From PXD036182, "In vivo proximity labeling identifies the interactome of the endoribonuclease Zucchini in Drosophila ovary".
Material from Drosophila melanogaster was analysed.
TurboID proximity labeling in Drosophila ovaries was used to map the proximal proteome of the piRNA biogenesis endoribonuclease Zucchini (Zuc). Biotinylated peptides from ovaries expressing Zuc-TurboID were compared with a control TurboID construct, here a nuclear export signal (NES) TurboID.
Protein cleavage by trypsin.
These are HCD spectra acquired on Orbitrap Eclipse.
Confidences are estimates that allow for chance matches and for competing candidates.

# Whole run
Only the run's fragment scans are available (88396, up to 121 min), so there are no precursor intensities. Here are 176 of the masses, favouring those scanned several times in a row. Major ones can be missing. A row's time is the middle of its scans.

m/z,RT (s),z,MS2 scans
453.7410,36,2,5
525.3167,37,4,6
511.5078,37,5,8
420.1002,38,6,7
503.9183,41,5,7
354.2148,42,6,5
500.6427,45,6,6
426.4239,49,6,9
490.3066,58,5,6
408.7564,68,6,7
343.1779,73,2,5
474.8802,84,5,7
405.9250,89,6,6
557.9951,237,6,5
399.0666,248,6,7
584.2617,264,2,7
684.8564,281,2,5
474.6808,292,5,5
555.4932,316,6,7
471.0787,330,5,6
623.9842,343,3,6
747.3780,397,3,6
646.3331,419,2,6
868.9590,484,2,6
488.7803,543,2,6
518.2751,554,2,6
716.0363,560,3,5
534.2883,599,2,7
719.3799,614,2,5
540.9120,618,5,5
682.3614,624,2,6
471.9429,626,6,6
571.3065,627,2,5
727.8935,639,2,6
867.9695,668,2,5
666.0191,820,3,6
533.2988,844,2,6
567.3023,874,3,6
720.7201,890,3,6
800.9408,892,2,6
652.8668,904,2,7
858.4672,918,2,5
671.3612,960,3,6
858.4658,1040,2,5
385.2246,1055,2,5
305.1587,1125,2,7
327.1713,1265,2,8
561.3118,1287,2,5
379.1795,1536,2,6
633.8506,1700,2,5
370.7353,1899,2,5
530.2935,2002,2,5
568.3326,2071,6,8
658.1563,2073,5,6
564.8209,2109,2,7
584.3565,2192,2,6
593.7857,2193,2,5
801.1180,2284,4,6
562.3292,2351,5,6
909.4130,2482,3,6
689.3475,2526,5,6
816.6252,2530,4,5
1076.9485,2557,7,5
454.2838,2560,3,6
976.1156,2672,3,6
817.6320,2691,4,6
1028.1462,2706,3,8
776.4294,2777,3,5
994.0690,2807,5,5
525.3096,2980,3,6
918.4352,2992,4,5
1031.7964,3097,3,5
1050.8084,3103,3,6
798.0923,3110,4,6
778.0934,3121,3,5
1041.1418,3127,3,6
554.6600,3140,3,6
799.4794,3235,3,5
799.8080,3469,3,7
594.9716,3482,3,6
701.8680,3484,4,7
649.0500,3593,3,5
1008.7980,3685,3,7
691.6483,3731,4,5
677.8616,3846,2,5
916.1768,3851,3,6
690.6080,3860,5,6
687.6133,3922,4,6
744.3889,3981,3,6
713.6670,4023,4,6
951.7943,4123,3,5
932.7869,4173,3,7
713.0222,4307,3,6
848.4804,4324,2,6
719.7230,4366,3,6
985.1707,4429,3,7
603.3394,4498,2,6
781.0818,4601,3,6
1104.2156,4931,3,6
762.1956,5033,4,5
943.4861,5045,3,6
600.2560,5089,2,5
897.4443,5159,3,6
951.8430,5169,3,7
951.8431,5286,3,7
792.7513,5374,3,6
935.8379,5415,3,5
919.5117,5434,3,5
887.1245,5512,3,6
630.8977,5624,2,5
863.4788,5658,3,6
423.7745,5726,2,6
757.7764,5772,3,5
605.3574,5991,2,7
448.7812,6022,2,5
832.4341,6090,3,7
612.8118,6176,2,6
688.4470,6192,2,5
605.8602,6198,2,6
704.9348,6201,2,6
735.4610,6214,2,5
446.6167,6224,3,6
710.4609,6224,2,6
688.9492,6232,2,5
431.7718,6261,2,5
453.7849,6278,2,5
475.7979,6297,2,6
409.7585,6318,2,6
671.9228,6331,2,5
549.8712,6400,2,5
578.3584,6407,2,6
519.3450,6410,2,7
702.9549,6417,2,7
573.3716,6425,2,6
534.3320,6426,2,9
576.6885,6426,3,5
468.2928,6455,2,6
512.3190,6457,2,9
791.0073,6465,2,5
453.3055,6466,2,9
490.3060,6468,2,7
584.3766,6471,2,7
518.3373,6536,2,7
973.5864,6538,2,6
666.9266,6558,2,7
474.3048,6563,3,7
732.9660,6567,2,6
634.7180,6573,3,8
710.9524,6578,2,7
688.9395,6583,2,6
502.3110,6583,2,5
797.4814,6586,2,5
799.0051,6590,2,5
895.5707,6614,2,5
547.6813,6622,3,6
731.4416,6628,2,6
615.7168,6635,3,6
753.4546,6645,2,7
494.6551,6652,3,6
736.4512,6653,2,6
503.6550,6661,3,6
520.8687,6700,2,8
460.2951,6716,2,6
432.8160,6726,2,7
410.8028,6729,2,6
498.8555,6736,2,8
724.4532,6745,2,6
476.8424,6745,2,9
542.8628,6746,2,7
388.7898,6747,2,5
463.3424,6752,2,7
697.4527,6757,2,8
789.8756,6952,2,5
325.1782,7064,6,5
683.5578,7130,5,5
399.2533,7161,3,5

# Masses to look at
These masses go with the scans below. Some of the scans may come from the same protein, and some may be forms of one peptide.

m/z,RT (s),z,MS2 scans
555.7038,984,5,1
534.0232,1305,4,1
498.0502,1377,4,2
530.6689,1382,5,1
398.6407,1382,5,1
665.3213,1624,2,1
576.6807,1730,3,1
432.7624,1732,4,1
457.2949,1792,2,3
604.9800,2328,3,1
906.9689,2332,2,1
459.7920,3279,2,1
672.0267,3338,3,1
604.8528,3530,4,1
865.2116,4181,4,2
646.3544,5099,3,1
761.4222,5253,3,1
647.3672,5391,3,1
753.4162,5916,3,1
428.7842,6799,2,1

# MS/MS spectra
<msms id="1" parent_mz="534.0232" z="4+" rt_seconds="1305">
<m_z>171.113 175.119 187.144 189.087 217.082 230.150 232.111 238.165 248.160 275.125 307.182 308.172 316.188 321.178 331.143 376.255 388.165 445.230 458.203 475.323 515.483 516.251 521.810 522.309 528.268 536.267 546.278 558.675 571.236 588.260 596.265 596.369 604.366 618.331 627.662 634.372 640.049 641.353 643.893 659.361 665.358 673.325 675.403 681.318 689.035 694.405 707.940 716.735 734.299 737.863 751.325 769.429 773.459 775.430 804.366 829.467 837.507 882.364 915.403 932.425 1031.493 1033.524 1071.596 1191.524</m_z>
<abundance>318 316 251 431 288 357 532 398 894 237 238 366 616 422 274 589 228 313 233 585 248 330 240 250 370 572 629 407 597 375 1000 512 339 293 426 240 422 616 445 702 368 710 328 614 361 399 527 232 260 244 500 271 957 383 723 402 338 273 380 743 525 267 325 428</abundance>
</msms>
Leading candidate: AVHHTLLGIC[Carbamidomethyl]VQMHSQSSK [secure, 99%]
Protein: RE15216p (Dmel\CG33217, Q8MS38)
Interpreted peaks:
| m/z | ion |
|---|---|
| 321.178 | y(3) |
| 536.267 | y(5) |
| 673.325 | y(6) |
| 804.366 | y(7) |
| 932.425 | y(8) |
| 1031.493 | y(9) |
| 516.251 | y(9)^2 |
| 1191.524 | y(10) |
| 596.265 | y(10)^2 |
| 681.318 | y(12)^2 |
| 737.863 | y(13)^2 |
| 171.113 | b(2) |
| 308.172 | b(3) |
| 445.230 | b(4) |
| 546.278 | b(5) |
| 659.361 | b(6) |
| 829.467 | b(8) |
| 665.358 | b(12)^2 |
| 915.403 | y(8)-NH3 |
| 458.203 | y(8)-NH3^2 |
| 528.268 | b(5)-H2O |
| 641.353 | b(6)-H2O |
| 275.125 | int. HH |
| 331.143 | int. GIC[Carbamidomethyl] |
| 388.165 | int. C[Carbamidomethyl]VQ |

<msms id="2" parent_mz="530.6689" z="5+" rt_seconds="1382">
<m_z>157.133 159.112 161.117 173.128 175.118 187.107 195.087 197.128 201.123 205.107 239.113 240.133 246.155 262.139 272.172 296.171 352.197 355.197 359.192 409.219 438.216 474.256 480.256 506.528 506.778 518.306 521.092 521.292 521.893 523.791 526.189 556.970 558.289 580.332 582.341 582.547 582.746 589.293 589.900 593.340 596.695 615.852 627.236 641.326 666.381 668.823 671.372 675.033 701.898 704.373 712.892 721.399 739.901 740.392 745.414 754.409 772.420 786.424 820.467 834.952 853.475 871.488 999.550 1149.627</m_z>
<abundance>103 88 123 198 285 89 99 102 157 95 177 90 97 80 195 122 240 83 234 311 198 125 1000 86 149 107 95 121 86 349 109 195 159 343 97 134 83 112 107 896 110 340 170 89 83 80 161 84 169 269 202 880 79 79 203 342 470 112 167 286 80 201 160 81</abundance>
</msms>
Leading candidate: THDDGTPEKPFGHALVAGIDRYPR [secure, 99%]
Protein: 60S ribosomal protein L27 (RpL27, Q9VBN5)
Interpreted peaks:
| m/z | ion |
|---|---|
| 175.118 | y(1) |
| 272.172 | y(2) |
| 296.171 | y(4)^2 |
| 474.256 | y(8)^2 |
| 523.791 | y(9)^2 |
| 580.332 | y(10)^2 |
| 615.852 | y(11)^2 |
| 712.892 | y(13)^2 |
| 786.424 | y(14)^2 |
| 834.952 | y(15)^2 |
| 556.970 | y(15)^3 |
| 675.033 | y(18)^3 |
| 239.113 | b(2) |
| 526.189 | b(5) |
| 627.236 | b(6) |
| 704.373 | y(13)-NH3^2 |
| 355.197 | int. PEK |
Likely co-fragmented peptide: LSNKDITVQIAYAR (3+), giving b(2) 201.123, y(2) 246.155, y(3) 409.219, y(4) 480.256, b(5) 558.289, y(5) 593.340, b(6) 671.372, y(6) 721.399, b(7) 772.420, y(7) 820.467, b(8) 871.488, b(9) 999.550, y(10) 1149.627

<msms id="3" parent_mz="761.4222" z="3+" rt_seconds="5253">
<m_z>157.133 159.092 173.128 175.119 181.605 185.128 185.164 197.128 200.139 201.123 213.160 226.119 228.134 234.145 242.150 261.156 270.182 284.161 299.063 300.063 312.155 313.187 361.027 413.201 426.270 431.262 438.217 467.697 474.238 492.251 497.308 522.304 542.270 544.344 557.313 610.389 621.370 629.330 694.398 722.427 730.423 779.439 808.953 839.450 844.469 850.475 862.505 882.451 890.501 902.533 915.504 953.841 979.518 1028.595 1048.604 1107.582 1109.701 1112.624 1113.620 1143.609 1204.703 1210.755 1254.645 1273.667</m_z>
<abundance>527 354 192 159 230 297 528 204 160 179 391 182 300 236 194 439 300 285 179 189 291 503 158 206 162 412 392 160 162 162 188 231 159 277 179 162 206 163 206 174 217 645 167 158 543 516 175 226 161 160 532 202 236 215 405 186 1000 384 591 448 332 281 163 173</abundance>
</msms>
Leading candidate: IVGLSTALANAQDLANWLGINK [probable, 90%]
Protein: Obelus (obe, Q9VF56)
Interpreted peaks:
| m/z | ion |
|---|---|
| 261.156 | y(2) |
| 431.262 | y(4) |
| 544.344 | y(5) |
| 730.423 | y(6) |
| 844.469 | y(7) |
| 915.504 | y(8) |
| 1028.595 | y(9) |
| 1143.609 | y(10) |
| 213.160 | b(2) |
| 270.182 | b(3) |
| 185.164 | a(2) |
| 159.092 | W immonium |

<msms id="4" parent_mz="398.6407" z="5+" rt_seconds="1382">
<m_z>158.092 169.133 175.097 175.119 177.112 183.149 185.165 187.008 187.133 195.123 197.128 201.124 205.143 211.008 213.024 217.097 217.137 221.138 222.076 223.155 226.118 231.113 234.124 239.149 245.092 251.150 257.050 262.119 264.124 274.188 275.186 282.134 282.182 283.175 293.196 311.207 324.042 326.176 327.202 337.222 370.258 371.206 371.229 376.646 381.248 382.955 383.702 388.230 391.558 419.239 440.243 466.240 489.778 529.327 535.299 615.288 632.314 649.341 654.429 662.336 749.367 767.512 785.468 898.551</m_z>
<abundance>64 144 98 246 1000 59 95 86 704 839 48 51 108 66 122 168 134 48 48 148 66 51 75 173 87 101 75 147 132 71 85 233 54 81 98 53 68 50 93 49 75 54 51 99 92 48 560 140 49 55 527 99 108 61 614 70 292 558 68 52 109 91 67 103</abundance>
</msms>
Leading candidate: IMKQGKIVIVLSGRYAGR [probable, 90%]
Protein: 60S ribosomal protein L27 (RpL27, Q9VBN5)
Interpreted peaks:
| m/z | ion |
|---|---|
| 175.119 | y(1) |
| 466.240 | y(4) |
| 383.702 | y(7)^2 |
| 440.243 | y(8)^2 |
| 489.778 | y(9)^2 |
| 898.551 | b(8) |
| 158.092 | y(1)-NH3 |
| 662.336 | y(6)-NH3 |
| 749.367 | y(7)-NH3 |
| 217.137 | a(2) |

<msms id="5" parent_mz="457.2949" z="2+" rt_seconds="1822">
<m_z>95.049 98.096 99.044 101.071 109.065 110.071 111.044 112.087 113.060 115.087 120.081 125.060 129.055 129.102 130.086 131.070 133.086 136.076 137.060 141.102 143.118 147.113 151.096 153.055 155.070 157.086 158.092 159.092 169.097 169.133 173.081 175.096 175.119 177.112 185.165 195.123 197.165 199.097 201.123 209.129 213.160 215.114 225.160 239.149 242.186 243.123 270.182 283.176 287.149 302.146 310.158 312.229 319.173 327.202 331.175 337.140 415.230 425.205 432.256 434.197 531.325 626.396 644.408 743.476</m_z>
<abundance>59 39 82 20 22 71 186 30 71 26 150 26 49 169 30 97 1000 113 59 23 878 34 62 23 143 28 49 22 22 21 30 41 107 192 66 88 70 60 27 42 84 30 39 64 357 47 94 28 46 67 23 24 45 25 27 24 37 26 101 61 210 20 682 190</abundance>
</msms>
Leading candidate: [Carbamidomethyl]-IVIVLSGR [probable, 90%]
Protein: 60S ribosomal protein L27 (RpL27, Q9VBN5)
Interpreted peaks:
| m/z | ion |
|---|---|
| 175.119 | y(1) |
| 319.173 | y(3) |
| 432.256 | y(4) |
| 531.325 | y(5) |
| 644.408 | y(6) |
| 743.476 | y(7) |
| 270.182 | b(2) |
| 158.092 | y(1)-NH3 |
| 215.114 | y(2)-NH3 |
| 302.146 | y(3)-NH3 |
| 415.230 | y(4)-NH3 |
| 626.396 | y(6)-H2O |
| 143.118 | a(1) |
| 242.186 | a(2) |
| 185.165 | int. VI-CO |
| 201.123 | int. LS |
| 213.160 | int. VI |
| 312.229 | int. VIV |
| 112.087 | R-NH3 immonium |

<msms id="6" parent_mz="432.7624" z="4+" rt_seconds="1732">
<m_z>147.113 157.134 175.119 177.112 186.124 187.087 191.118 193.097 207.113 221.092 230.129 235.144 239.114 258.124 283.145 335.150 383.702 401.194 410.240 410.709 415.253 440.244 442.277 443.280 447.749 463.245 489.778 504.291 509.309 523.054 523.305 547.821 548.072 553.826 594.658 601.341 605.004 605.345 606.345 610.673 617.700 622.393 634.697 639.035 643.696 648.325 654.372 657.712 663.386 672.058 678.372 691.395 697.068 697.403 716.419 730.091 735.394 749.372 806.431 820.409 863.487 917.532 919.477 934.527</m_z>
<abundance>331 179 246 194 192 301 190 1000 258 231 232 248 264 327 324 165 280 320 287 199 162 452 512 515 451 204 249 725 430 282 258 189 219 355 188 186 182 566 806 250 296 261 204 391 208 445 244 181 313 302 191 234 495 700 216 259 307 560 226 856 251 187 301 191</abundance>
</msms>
Leading candidate: [Gln->pyro-Glu]-QGKIVIVLSGRYAGRK [probable, 90%]
Protein: 60S ribosomal protein L27 (RpL27, Q9VBN5)
Interpreted peaks:
| m/z | ion |
|---|---|
| 147.113 | y(1) |
| 447.749 | y(8)^2 |
| 504.291 | y(9)^2 |
| 553.826 | y(10)^2 |
| 410.240 | b(4) |
| 509.309 | b(5) |
| 622.393 | b(6) |
Likely co-fragmented peptide: FYAFGRVFAGKVATGQKC[Carbamidomethyl]R (5+), giving y(1) 175.119, y(2) 335.150, y(3) 463.245, y(5) 648.325, y(6) 749.372, y(7) 820.409, y(8) 919.477

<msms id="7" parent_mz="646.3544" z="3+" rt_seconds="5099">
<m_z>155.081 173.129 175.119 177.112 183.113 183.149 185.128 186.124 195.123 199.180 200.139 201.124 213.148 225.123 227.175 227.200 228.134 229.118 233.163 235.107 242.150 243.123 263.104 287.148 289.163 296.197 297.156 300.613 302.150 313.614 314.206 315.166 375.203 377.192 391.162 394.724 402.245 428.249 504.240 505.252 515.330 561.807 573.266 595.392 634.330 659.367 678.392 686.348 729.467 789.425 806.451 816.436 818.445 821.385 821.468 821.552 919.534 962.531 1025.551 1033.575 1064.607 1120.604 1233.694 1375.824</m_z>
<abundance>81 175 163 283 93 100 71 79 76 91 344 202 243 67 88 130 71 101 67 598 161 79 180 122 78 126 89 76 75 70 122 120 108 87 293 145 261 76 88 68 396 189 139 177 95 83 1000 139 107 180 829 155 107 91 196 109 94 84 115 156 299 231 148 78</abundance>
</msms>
Leading candidate: DFQLSLLSNIQYIINR [secure, 99%]
Protein: RE15216p (Dmel\CG33217, Q8MS38)
Interpreted peaks:
| m/z | ion |
|---|---|
| 175.119 | y(1) |
| 289.163 | y(2) |
| 402.245 | y(3) |
| 515.330 | y(4) |
| 678.392 | y(5) |
| 806.451 | y(6) |
| 919.534 | y(7) |
| 1033.575 | y(8) |
| 1120.604 | y(9) |
| 1233.694 | y(10) |
| 263.104 | b(2) |
| 391.162 | b(3) |
| 504.240 | b(4) |
| 789.425 | y(6)-NH3 |
| 573.266 | b(5)-H2O |
| 686.348 | b(6)-H2O |
| 235.107 | a(2) |
| 173.129 | int. LS-CO |
| 183.113 | int. LS-H2O |
| 199.180 | int. LL-CO |
| 200.139 | int. NI-CO |
| 201.124 | int. LS |
| 227.175 | int. LL |
| 228.134 | int. NI |
| 242.150 | int. QL |
| 296.197 | int. LSL-H2O |
| 297.156 | int. LSN-H2O |
| 314.206 | int. LSL |
| 315.166 | int. LSN |
| 428.249 | int. LLSN |

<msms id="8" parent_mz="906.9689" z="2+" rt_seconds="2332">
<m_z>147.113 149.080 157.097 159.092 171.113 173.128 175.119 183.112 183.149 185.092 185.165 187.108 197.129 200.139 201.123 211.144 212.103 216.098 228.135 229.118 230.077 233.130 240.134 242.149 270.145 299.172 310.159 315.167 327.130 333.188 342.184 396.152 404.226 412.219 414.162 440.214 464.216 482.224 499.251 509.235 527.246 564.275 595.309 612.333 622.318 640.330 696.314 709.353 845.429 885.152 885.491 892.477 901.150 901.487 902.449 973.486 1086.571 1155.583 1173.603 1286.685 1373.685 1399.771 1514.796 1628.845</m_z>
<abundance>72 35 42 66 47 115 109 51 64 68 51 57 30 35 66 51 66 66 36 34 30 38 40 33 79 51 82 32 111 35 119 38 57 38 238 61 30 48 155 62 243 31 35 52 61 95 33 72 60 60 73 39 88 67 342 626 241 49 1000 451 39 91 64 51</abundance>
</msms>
Leading candidate: SPNDLISIAGSK[Biotin]ASAR [probable, 90%]
Protein: Mitoguardin (Miga, Q9W3F7)
Interpreted peaks:
| m/z | ion |
|---|---|
| 175.119 | y(1) |
| 333.188 | y(3) |
| 404.226 | y(4) |
| 845.429 | y(6) |
| 902.449 | y(7) |
| 973.486 | y(8) |
| 1086.571 | y(9) |
| 1173.603 | y(10) |
| 1286.685 | y(11) |
| 1399.771 | y(12) |
| 1514.796 | y(13) |
| 1628.845 | y(14) |
| 185.092 | b(2) |
| 414.162 | b(4) |
| 527.246 | b(5) |
| 640.330 | b(6) |
| 1155.583 | y(10)-H2O |
| 396.152 | b(4)-H2O |
| 509.235 | b(5)-H2O |
| 622.318 | b(6)-H2O |
| 709.353 | b(7)-H2O |
| 157.097 | a(2) |
| 499.251 | a(5) |
| 612.333 | a(6) |
| 173.128 | int. IS-CO |
| 183.112 | int. IS-H2O |
| 201.123 | int. IS |
| 212.103 | int. PN |
| 216.098 | int. AGS |
| 229.118 | int. DL |
| 230.077 | int. ND |
| 242.149 | int. IAG |
| 327.130 | int. PND |
| 440.214 | int. PNDL |

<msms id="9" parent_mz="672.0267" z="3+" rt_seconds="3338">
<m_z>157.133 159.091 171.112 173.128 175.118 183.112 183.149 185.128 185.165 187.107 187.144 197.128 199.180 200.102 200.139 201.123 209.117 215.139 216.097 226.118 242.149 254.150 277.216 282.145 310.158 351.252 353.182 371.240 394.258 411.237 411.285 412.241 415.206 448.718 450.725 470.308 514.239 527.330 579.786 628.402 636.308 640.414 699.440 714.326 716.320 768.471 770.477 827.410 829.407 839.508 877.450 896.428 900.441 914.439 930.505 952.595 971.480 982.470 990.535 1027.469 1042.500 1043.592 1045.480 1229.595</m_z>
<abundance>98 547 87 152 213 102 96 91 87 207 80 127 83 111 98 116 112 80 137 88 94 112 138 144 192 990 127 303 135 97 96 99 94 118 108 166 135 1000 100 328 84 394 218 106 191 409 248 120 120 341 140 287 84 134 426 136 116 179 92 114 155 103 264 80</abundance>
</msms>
Leading candidate: SQESGGGLIAAIC[Carbamidomethyl]AAPTVLAK [probable, 90%]
Protein: Protein dj-1beta (dj-1beta, Q9VA37)
Interpreted peaks:
| m/z | ion |
|---|---|
| 628.402 | y(6) |
| 699.440 | y(7) |
| 770.477 | y(8) |
| 930.505 | y(9) |
| 1043.592 | y(10) |
| 216.097 | b(2) |
| 716.320 | b(8) |
| 829.407 | b(9) |
| 900.441 | b(10) |
| 971.480 | b(11) |
| 200.139 | y(2)-H2O |
| 201.123 | y(2)-NH3 |

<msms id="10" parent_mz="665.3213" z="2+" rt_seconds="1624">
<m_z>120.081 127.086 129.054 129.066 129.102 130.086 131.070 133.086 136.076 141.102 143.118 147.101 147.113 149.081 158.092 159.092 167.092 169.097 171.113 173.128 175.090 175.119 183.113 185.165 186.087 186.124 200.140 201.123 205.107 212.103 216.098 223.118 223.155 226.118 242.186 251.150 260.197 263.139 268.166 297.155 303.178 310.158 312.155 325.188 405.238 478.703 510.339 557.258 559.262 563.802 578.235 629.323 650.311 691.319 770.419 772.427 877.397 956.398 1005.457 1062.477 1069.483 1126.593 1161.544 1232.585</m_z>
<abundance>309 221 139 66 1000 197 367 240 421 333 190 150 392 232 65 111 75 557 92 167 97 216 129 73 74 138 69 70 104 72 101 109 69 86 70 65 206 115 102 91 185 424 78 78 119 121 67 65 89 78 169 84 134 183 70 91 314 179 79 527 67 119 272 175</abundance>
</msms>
Leading candidate: PAVGQWIC[Carbamidomethyl]DAGR [secure, 99%]
Protein: Mitoguardin (Miga, Q9W3F7)
Interpreted peaks:
| m/z | ion |
|---|---|
| 175.119 | y(1) |
| 303.178 | y(3) |
| 578.235 | y(5) |
| 691.319 | y(6) |
| 877.397 | y(7) |
| 1005.457 | y(8) |
| 1062.477 | y(9) |
| 1161.544 | y(10) |
| 1232.585 | y(11) |
| 169.097 | b(2) |
| 268.166 | b(3) |
| 325.188 | b(4) |
| 158.092 | y(1)-NH3 |
| 141.102 | a(2) |
| 159.092 | W immonium |

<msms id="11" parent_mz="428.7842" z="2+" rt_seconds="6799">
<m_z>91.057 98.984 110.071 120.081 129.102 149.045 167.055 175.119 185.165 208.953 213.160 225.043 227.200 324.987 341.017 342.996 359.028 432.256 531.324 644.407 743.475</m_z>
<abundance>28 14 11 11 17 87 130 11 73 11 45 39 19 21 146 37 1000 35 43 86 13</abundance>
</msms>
Against scan 5, the neutral mass is about 57.02 Da lighter. Shared peaks include scan 5's y(1), y(4), y(5), y(6) and y(7). Moved by the same mass: scan 5's b(2) to 213.160.
Leading candidate: IVIVLSGR [secure, 99%]
Protein: 60S ribosomal protein L27 (RpL27, Q9VBN5)
Interpreted peaks:
| m/z | ion |
|---|---|
| 175.119 | y(1) |
| 432.256 | y(4) |
| 531.324 | y(5) |
| 644.407 | y(6) |
| 743.475 | y(7) |
| 213.160 | b(2) |
| 185.165 | a(2) |

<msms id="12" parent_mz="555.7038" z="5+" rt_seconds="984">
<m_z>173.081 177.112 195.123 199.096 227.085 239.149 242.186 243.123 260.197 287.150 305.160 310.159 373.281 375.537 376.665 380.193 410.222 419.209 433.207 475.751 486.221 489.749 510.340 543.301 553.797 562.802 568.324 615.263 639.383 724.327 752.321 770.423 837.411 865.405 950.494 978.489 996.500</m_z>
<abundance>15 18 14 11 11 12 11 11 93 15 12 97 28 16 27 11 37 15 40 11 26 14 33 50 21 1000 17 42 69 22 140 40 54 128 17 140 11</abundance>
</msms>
Leading candidate: unassigned

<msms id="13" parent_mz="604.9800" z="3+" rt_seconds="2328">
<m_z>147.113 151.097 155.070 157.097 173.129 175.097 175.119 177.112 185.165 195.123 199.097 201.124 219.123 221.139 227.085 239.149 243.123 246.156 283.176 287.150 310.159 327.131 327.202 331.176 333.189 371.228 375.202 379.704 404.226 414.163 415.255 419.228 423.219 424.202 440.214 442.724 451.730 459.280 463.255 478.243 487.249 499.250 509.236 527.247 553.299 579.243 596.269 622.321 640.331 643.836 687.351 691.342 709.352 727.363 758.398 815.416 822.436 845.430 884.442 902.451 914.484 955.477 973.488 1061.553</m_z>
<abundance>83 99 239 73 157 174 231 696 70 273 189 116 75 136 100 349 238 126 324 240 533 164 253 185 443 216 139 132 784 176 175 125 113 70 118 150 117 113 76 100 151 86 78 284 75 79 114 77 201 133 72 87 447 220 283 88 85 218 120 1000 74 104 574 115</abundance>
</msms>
The same neutral mass as scan 8, at another charge and at about the same time. Recurring here: scan 8's b(5), b(6), y(1), y(3), y(4), y(6), y(7) and y(8).
Leading candidate: SPNDLISIAGSK[Biotin]ASAR [probable, 90%]
Protein: Mitoguardin (Miga, Q9W3F7)
Interpreted peaks:
| m/z | ion |
|---|---|
| 175.119 | y(1) |
| 246.156 | y(2) |
| 333.189 | y(3) |
| 404.226 | y(4) |
| 758.398 | y(5) |
| 379.704 | y(5)^2 |
| 845.430 | y(6) |
| 423.219 | y(6)^2 |
| 902.451 | y(7) |
| 451.730 | y(7)^2 |
| 973.488 | y(8) |
| 487.249 | y(8)^2 |
| 414.163 | b(4) |
| 527.247 | b(5) |
| 640.331 | b(6) |
| 727.363 | b(7) |
| 884.442 | y(7)-H2O |
| 442.724 | y(7)-H2O^2 |
| 955.477 | y(8)-H2O |
| 478.243 | y(8)-H2O^2 |
| 509.236 | b(5)-H2O |
| 622.321 | b(6)-H2O |
| 709.352 | b(7)-H2O |
| 822.436 | b(8)-H2O |
| 157.097 | a(2) |
| 499.250 | a(5) |
| 173.129 | int. IS-CO |
| 201.124 | int. IS |
| 327.131 | int. PND |
| 440.214 | int. PNDL |
| 553.299 | int. PNDLI |

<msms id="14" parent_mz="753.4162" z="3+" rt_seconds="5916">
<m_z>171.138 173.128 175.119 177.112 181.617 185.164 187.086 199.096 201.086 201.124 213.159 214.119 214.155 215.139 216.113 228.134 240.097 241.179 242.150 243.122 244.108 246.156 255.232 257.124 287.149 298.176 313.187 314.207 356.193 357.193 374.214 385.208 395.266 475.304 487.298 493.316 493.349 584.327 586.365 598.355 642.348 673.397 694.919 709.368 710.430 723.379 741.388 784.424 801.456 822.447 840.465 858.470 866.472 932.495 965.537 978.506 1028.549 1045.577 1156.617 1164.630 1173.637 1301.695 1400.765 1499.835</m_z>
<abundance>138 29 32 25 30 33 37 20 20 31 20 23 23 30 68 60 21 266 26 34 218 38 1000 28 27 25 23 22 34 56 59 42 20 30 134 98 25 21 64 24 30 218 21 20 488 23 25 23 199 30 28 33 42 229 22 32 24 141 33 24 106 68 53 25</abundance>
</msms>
Leading candidate: GWLSTTLVVQQLMQSVIQAR [secure, 99%]
Protein: Obelus (obe, Q9VF56)
Interpreted peaks:
| m/z | ion |
|---|---|
| 175.119 | y(1) |
| 246.156 | y(2) |
| 374.214 | y(3) |
| 487.298 | y(4) |
| 586.365 | y(5) |
| 673.397 | y(6) |
| 801.456 | y(7) |
| 932.495 | y(8) |
| 1045.577 | y(9) |
| 1173.637 | y(10) |
| 1301.695 | y(11) |
| 1400.765 | y(12) |
| 1499.835 | y(13) |
| 244.108 | b(2) |
| 357.193 | b(3) |
| 858.470 | b(8) |
| 784.424 | y(7)-NH3 |
| 1028.549 | y(9)-NH3 |
| 1156.617 | y(10)-NH3 |
| 642.348 | y(11)-H2O^2 |
| 741.388 | b(7)-H2O |
| 840.465 | b(8)-H2O |
| 216.113 | a(2) |
| 313.187 | int. IQA |
| 314.207 | int. TLV |
| 356.193 | int. VQQ |

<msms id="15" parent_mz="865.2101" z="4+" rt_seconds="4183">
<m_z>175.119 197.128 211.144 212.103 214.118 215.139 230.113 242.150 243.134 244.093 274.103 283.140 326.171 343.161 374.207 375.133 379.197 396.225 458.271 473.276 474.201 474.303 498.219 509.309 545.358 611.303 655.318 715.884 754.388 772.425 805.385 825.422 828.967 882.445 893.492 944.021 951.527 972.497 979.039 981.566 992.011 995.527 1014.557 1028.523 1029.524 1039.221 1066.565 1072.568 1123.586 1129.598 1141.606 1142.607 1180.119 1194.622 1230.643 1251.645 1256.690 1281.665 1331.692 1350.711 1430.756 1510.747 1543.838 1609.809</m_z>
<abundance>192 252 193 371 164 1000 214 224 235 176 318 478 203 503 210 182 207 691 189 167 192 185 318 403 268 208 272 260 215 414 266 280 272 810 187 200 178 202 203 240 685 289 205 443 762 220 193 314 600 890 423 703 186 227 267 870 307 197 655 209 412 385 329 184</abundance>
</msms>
Leading candidate: ELTGDIQLTKAEMAATQILVTTPEKWDVVTR [probable, 90%]
Protein: Obelus (obe, Q9VF56)
Interpreted peaks:
| m/z | ion |
|---|---|
| 175.119 | y(1) |
| 474.303 | y(4) |
| 1129.598 | y(9) |
| 1230.643 | y(10) |
| 1331.692 | y(11) |
| 1430.756 | y(12) |
| 715.884 | y(12)^2 |
| 1543.838 | y(13) |
| 772.425 | y(13)^2 |
| 828.967 | y(14)^2 |
| 979.039 | y(17)^2 |
| 1180.119 | y(21)^2 |
| 1072.568 | y(29)^3 |
| 243.134 | b(2) |
| 1028.523 | b(28)^3 |
| 379.197 | y(6)-H2O^2 |
| 326.171 | b(3)-H2O |
| 498.219 | b(5)-H2O |
| 611.303 | b(6)-H2O |
| 1281.665 | b(12)-H2O |
| 215.139 | a(2) |
| 274.103 | int. TGD |

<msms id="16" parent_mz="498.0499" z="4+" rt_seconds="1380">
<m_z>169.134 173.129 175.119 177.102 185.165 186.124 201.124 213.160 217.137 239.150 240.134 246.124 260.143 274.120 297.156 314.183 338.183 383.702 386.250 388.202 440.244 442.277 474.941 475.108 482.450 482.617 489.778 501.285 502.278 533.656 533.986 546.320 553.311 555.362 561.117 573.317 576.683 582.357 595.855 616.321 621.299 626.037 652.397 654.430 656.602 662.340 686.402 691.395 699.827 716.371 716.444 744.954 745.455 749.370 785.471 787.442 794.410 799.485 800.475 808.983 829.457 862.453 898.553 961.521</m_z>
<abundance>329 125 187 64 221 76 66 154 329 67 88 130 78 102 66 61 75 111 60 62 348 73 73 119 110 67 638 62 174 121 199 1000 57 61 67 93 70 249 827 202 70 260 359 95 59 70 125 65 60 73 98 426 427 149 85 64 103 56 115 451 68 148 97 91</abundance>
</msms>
Same neutral mass as scan 4, at another charge and at about the same time. The peaks in common include scan 4's b(8), y(1), y(7)^2, y(8)^2 and y(9)^2.
Leading candidate: IMKQGKIVIVLSGRYAGR [secure, 99%]
Protein: 60S ribosomal protein L27 (RpL27, Q9VBN5)
Interpreted peaks:
| m/z | ion |
|---|---|
| 175.119 | y(1) |
| 383.702 | y(7)^2 |
| 440.244 | y(8)^2 |
| 489.778 | y(9)^2 |
| 546.320 | y(10)^2 |
| 595.855 | y(11)^2 |
| 652.397 | y(12)^2 |
| 716.444 | y(13)^2 |
| 744.954 | y(14)^2 |
| 808.983 | y(15)^2 |
| 582.357 | y(16)^3 |
| 626.037 | y(17)^3 |
| 501.285 | b(4) |
| 686.402 | b(6) |
| 799.485 | b(7) |
| 898.553 | b(8) |
| 662.340 | y(6)-NH3 |
| 749.370 | y(7)-NH3 |
| 862.453 | y(8)-NH3 |
| 961.521 | y(9)-NH3 |
| 800.475 | y(15)-NH3^2 |
| 217.137 | a(2) |
| 173.129 | int. LS-CO |
| 185.165 | int. IV-CO |
| 186.124 | int. GK |
| 201.124 | int. LS |
| 213.160 | int. IV |
| 260.143 | int. MK |
| 314.183 | int. KQG |
| 388.202 | int. MKQ |
| 442.277 | int. KQGK |
| 745.455 | y(14)^2+i |

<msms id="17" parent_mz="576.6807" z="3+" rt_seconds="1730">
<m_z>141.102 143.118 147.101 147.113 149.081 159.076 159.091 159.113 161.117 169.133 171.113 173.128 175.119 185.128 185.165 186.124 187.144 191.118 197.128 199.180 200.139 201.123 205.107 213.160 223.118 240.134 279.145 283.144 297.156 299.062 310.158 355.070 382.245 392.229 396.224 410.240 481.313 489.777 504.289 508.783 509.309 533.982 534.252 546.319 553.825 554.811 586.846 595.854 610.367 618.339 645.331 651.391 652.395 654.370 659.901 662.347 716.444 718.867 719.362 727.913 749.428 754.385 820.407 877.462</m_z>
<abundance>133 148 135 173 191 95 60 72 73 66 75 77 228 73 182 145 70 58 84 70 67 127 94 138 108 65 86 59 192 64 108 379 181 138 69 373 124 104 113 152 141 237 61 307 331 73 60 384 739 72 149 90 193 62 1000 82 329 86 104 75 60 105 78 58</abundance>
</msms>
Same neutral mass as scan 6, in a different charge state and at about the same time. The peaks in common include scan 6's b(4), b(5), y(1), y(9)^2 and y(10)^2.
Leading candidate: [Gln->pyro-Glu]-QGKIVIVLSGRYAGRK [probable, 90%]
Protein: 60S ribosomal protein L27 (RpL27, Q9VBN5)
Interpreted peaks:
| m/z | ion |
|---|---|
| 147.113 | y(1) |
| 504.289 | y(9)^2 |
| 553.825 | y(10)^2 |
| 610.367 | y(11)^2 |
| 659.901 | y(12)^2 |
| 716.444 | y(13)^2 |
| 297.156 | b(3) |
| 149.081 | b(3)^2 |
| 410.240 | b(4) |
| 509.309 | b(5) |
| 877.462 | y(8)-NH3 |
| 651.391 | y(12)-NH3^2 |
| 279.145 | b(3)-H2O |
| 392.229 | b(4)-H2O |
| 382.245 | a(4) |
| 481.313 | a(5) |
| 173.128 | int. LS-CO |
| 185.165 | int. IV-CO |
| 186.124 | int. GK |
| 201.123 | int. LS |
| 213.160 | int. IV |

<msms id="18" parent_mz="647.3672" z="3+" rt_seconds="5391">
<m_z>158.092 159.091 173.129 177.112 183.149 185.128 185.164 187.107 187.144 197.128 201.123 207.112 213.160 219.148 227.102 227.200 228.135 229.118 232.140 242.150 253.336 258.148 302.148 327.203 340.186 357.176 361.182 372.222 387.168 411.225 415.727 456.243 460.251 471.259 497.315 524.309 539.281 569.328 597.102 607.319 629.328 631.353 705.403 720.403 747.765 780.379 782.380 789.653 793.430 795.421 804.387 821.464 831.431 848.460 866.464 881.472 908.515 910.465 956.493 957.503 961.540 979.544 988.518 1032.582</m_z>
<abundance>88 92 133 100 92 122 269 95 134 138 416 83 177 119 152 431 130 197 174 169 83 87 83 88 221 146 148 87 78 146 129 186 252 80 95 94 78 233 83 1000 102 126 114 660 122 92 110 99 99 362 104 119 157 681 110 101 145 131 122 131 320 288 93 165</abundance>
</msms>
Leading candidate: VIQDLPEIAIQIFVEGR [secure, 99%]
Protein: Obelus (obe, Q9VF56)
Interpreted peaks:
| m/z | ion |
|---|---|
| 232.140 | y(2) |
| 361.182 | y(3) |
| 460.251 | y(4) |
| 607.319 | y(5) |
| 720.403 | y(6) |
| 848.460 | y(7) |
| 961.540 | y(8) |
| 1032.582 | y(9) |
| 213.160 | b(2) |
| 456.243 | b(4) |
| 569.328 | b(5) |
| 795.421 | b(7) |
| 908.515 | b(8) |
| 979.544 | b(9) |
| 158.092 | y(1)-NH3 |
| 831.431 | y(7)-NH3 |
| 415.727 | y(7)-H2O^2 |
| 185.164 | a(2) |
| 185.128 | int. IA |
| 201.123 | int. DL-CO |
| 227.102 | int. PE |
| 229.118 | int. DL |
| 242.150 | int. IQ |
| 340.186 | int. LPE |
| 357.176 | int. IQD |
| 411.225 | int. PEIA |
| 524.309 | int. PEIAI |

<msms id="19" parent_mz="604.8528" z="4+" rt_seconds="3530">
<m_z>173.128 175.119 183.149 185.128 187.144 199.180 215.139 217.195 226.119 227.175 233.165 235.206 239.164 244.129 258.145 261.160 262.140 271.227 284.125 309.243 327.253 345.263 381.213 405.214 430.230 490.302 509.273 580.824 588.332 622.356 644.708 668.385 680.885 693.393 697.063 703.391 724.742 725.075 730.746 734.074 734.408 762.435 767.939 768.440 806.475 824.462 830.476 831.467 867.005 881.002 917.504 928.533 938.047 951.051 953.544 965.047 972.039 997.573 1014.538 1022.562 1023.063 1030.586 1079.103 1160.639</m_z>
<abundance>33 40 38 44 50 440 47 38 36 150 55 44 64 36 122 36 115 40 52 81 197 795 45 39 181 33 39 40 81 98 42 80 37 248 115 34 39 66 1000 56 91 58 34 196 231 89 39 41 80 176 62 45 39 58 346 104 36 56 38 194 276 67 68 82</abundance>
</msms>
Leading candidate: LLTSALRSLTSIYALRNLPADK [probable, 90%]
Protein: Membrane-associated protein Hem (Hem, P55162)
Interpreted peaks:
| m/z | ion |
|---|---|
| 262.140 | y(2) |
| 430.230 | y(4) |
| 997.573 | y(9) |
| 1160.639 | y(10) |
| 580.824 | y(10)^2 |
| 680.885 | y(12)^2 |
| 831.467 | y(15)^2 |
| 697.063 | y(19)^3 |
| 730.746 | y(20)^3 |
| 768.440 | y(21)^3 |
| 227.175 | b(2) |
| 244.129 | y(2)-H2O |
| 928.533 | b(17)-H2O^2 |
| 199.180 | a(2) |
| 284.125 | int. PAD |
Likely co-fragmented peptide: SGIFLALQSFK (2+), giving b(3) 258.145, y(3) 381.213, b(4) 405.214, y(4) 509.273, y(5) 622.356, y(6) 693.393, y(7) 806.475, b(8) 830.476, b(9) 917.504, y(8) 953.544

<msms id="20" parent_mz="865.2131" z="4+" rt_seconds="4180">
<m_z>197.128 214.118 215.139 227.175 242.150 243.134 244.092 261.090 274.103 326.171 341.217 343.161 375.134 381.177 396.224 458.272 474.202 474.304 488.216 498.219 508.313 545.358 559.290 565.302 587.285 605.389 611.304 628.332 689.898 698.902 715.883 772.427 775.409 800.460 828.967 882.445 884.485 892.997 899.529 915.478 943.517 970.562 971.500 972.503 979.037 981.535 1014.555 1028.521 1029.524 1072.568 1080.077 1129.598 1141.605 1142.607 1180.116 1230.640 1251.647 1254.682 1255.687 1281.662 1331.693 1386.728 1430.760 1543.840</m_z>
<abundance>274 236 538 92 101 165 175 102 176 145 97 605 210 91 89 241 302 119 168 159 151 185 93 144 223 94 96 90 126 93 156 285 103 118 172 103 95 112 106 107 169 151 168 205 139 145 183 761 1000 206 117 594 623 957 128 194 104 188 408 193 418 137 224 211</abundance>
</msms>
The same precursor as scan 15 and at about the same time. Shared peaks include that scan's y(12), y(12)^2, y(13), y(13)^2, y(14)^2, y(17)^2, y(21)^2 and y(29)^3.
Leading candidate: ELTGDIQLTKAEMAATQILVTTPEKWDVVTR [secure, 99%]
Protein: Obelus (obe, Q9VF56)
Interpreted peaks:
| m/z | ion |
|---|---|
| 474.304 | y(4) |
| 775.409 | y(6) |
| 1129.598 | y(9) |
| 565.302 | y(9)^2 |
| 1230.640 | y(10) |
| 1331.693 | y(11) |
| 1430.760 | y(12) |
| 715.883 | y(12)^2 |
| 1543.840 | y(13) |
| 772.427 | y(13)^2 |
| 828.967 | y(14)^2 |
| 892.997 | y(15)^2 |
| 943.517 | y(16)^2 |
| 979.037 | y(17)^2 |
| 1080.077 | y(19)^2 |
| 1180.116 | y(21)^2 |
| 981.535 | y(26)^3 |
| 1072.568 | y(29)^3 |
| 243.134 | b(2) |
| 971.500 | b(9) |
| 884.485 | y(15)-NH3^2 |
| 326.171 | b(3)-H2O |
| 498.219 | b(5)-H2O |
| 611.304 | b(6)-H2O |
| 1281.662 | b(12)-H2O |
| 215.139 | a(2) |
| 227.175 | int. IL |
| 242.150 | int. IQ |
| 261.090 | int. EM |
| 274.103 | int. TGD |
| 972.503 | b(9)+i |
Likely co-fragmented peptide: VNEMIIGGGMAFTFLK (2+), giving b(2) 214.118, b(3) 343.161, b(4) 474.202, y(4) 508.313, b(5) 587.285, y(10) 1028.521, y(11) 1141.605, y(12) 1254.682

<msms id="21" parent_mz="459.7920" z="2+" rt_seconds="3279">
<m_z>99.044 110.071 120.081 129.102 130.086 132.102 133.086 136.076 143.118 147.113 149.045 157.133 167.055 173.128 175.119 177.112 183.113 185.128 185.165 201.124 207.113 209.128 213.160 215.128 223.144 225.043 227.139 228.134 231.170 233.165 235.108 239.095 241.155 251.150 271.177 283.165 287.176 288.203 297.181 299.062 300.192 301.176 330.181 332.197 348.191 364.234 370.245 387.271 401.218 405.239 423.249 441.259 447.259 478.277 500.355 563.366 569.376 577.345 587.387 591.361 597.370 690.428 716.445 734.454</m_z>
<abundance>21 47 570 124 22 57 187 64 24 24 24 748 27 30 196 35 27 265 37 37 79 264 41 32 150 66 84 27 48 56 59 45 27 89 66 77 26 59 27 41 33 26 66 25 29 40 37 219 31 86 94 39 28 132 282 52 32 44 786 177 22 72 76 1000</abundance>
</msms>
Leading candidate: ALFSIVLR [secure, 99%]
Protein: Obelus (obe, Q9VF56)
Interpreted peaks:
| m/z | ion |
|---|---|
| 175.119 | y(1) |
| 288.203 | y(2) |
| 387.271 | y(3) |
| 500.355 | y(4) |
| 587.387 | y(5) |
| 734.454 | y(6) |
| 185.128 | b(2) |
| 332.197 | b(3) |
| 271.177 | y(2)-NH3 |
| 370.245 | y(3)-NH3 |
| 569.376 | y(5)-H2O |
| 716.445 | y(6)-H2O |
| 401.218 | b(4)-H2O |
| 157.133 | a(2) |
| 173.128 | int. SI-CO |
| 183.113 | int. SI-H2O |
| 185.165 | int. IV-CO |
| 201.124 | int. SI |
| 207.113 | int. FS-CO |
| 213.160 | int. IV |
| 235.108 | int. FS |
| 300.192 | int. SIV |
| 330.181 | int. LFS-H2O |
| 348.191 | int. LFS |
| 447.259 | int. FSIV |
| 120.081 | F immonium |

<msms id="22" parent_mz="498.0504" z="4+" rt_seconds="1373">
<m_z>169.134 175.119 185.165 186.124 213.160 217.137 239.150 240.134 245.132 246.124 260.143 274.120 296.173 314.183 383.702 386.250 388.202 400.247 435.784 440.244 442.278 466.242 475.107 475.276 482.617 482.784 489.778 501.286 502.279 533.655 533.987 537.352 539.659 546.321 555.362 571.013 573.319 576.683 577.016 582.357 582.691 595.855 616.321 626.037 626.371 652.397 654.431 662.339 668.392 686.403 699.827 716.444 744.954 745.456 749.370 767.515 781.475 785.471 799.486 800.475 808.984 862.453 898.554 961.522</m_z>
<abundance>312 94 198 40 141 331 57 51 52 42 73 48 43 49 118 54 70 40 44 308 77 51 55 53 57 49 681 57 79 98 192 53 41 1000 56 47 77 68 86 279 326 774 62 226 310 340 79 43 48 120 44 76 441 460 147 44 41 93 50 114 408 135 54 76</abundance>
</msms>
The same precursor as scan 16 and at about the same time. Shared peaks include that scan's y(10)^2, y(11)^2, y(12)^2, y(13)^2, y(14)^2, y(15)^2, y(16)^3 and y(17)^3.
Leading candidate: IMKQGKIVIVLSGRYAGR [secure, 99%]
Protein: 60S ribosomal protein L27 (RpL27, Q9VBN5)
Interpreted peaks:
| m/z | ion |
|---|---|
| 175.119 | y(1) |
| 466.242 | y(4) |
| 383.702 | y(7)^2 |
| 440.244 | y(8)^2 |
| 489.778 | y(9)^2 |
| 546.321 | y(10)^2 |
| 595.855 | y(11)^2 |
| 652.397 | y(12)^2 |
| 716.444 | y(13)^2 |
| 744.954 | y(14)^2 |
| 808.984 | y(15)^2 |
| 539.659 | y(15)^3 |
| 582.357 | y(16)^3 |
| 626.037 | y(17)^3 |
| 245.132 | b(2) |
| 501.286 | b(4) |
| 686.403 | b(6) |
| 799.486 | b(7) |
| 400.247 | b(7)^2 |
| 898.554 | b(8) |
| 662.339 | y(6)-NH3 |
| 749.370 | y(7)-NH3 |
| 862.453 | y(8)-NH3 |
| 961.522 | y(9)-NH3 |
| 800.475 | y(15)-NH3^2 |
| 668.392 | b(6)-H2O |
| 781.475 | b(7)-H2O |
| 217.137 | a(2) |
| 185.165 | int. IV-CO |
| 186.124 | int. GK |
| 213.160 | int. IV |
| 260.143 | int. MK |
| 314.183 | int. KQG |
| 388.202 | int. MKQ |
| 442.278 | int. KQGK |
| 582.691 | y(16)^3+i |
| 626.371 | y(17)^3+i |
| 745.456 | y(14)^2+i |

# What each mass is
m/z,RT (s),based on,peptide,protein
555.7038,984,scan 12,not assigned,-
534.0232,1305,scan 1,AVHHTLLGIC[Carbamidomethyl]VQMHSQSSK,RE15216p (Q8MS38)
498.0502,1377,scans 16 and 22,IMKQGKIVIVLSGRYAGR,RpL27
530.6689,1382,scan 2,THDDGTPEKPFGHALVAGIDRYPR,RpL27
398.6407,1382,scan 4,IMKQGKIVIVLSGRYAGR,RpL27
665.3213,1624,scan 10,PAVGQWIC[Carbamidomethyl]DAGR,Miga
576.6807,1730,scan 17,[Gln->pyro-Glu]-QGKIVIVLSGRYAGRK,RpL27
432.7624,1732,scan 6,[Gln->pyro-Glu]-QGKIVIVLSGRYAGRK,RpL27
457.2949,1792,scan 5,[Carbamidomethyl]-IVIVLSGR,RpL27
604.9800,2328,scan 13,SPNDLISIAGSK[Biotin]ASAR,Miga
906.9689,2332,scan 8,SPNDLISIAGSK[Biotin]ASAR,Miga
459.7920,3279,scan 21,ALFSIVLR,obe
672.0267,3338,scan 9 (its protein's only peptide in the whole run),SQESGGGLIAAIC[Carbamidomethyl]AAPTVLAK,dj-1beta (rests on one peptide)
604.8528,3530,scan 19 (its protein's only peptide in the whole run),LLTSALRSLTSIYALRNLPADK,Hem (rests on one peptide)
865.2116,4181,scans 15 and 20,ELTGDIQLTKAEMAATQILVTTPEKWDVVTR,obe
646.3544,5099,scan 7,DFQLSLLSNIQYIINR,RE15216p (Q8MS38)
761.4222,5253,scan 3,IVGLSTALANAQDLANWLGINK,obe
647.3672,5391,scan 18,VIQDLPEIAIQIFVEGR,obe
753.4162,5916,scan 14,GWLSTTLVVQQLMQSVIQAR,obe
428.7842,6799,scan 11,IVIVLSGR,RpL27

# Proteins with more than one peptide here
- Scans 1 and 7: 2 peptides of RE15216p (Dmel\CG33217, Q8MS38). These scans cover residues 176-191 and 442-460 of its 699 residues.
- Scans 2, 4, 5, 6, 11, 16, 17 and 22: 4 peptides of 60S ribosomal protein L27 (RpL27, Q9VBN5). These scans cover residues 4-22 and 28-51 of its 135 residues.
- Scans 3, 14, 15, 18, 20 and 21: 5 peptides of Obelus (obe, Q9VF56). These scans cover residues 573-603, 1102-1109, 1497-1518, 1944-1963 and 2030-2046 of its 2183 residues.
- Scans 8, 10 and 13: 2 peptides of Mitoguardin (Miga, Q9W3F7). These scans cover residues 71-86 and 322-333 of its 525 residues.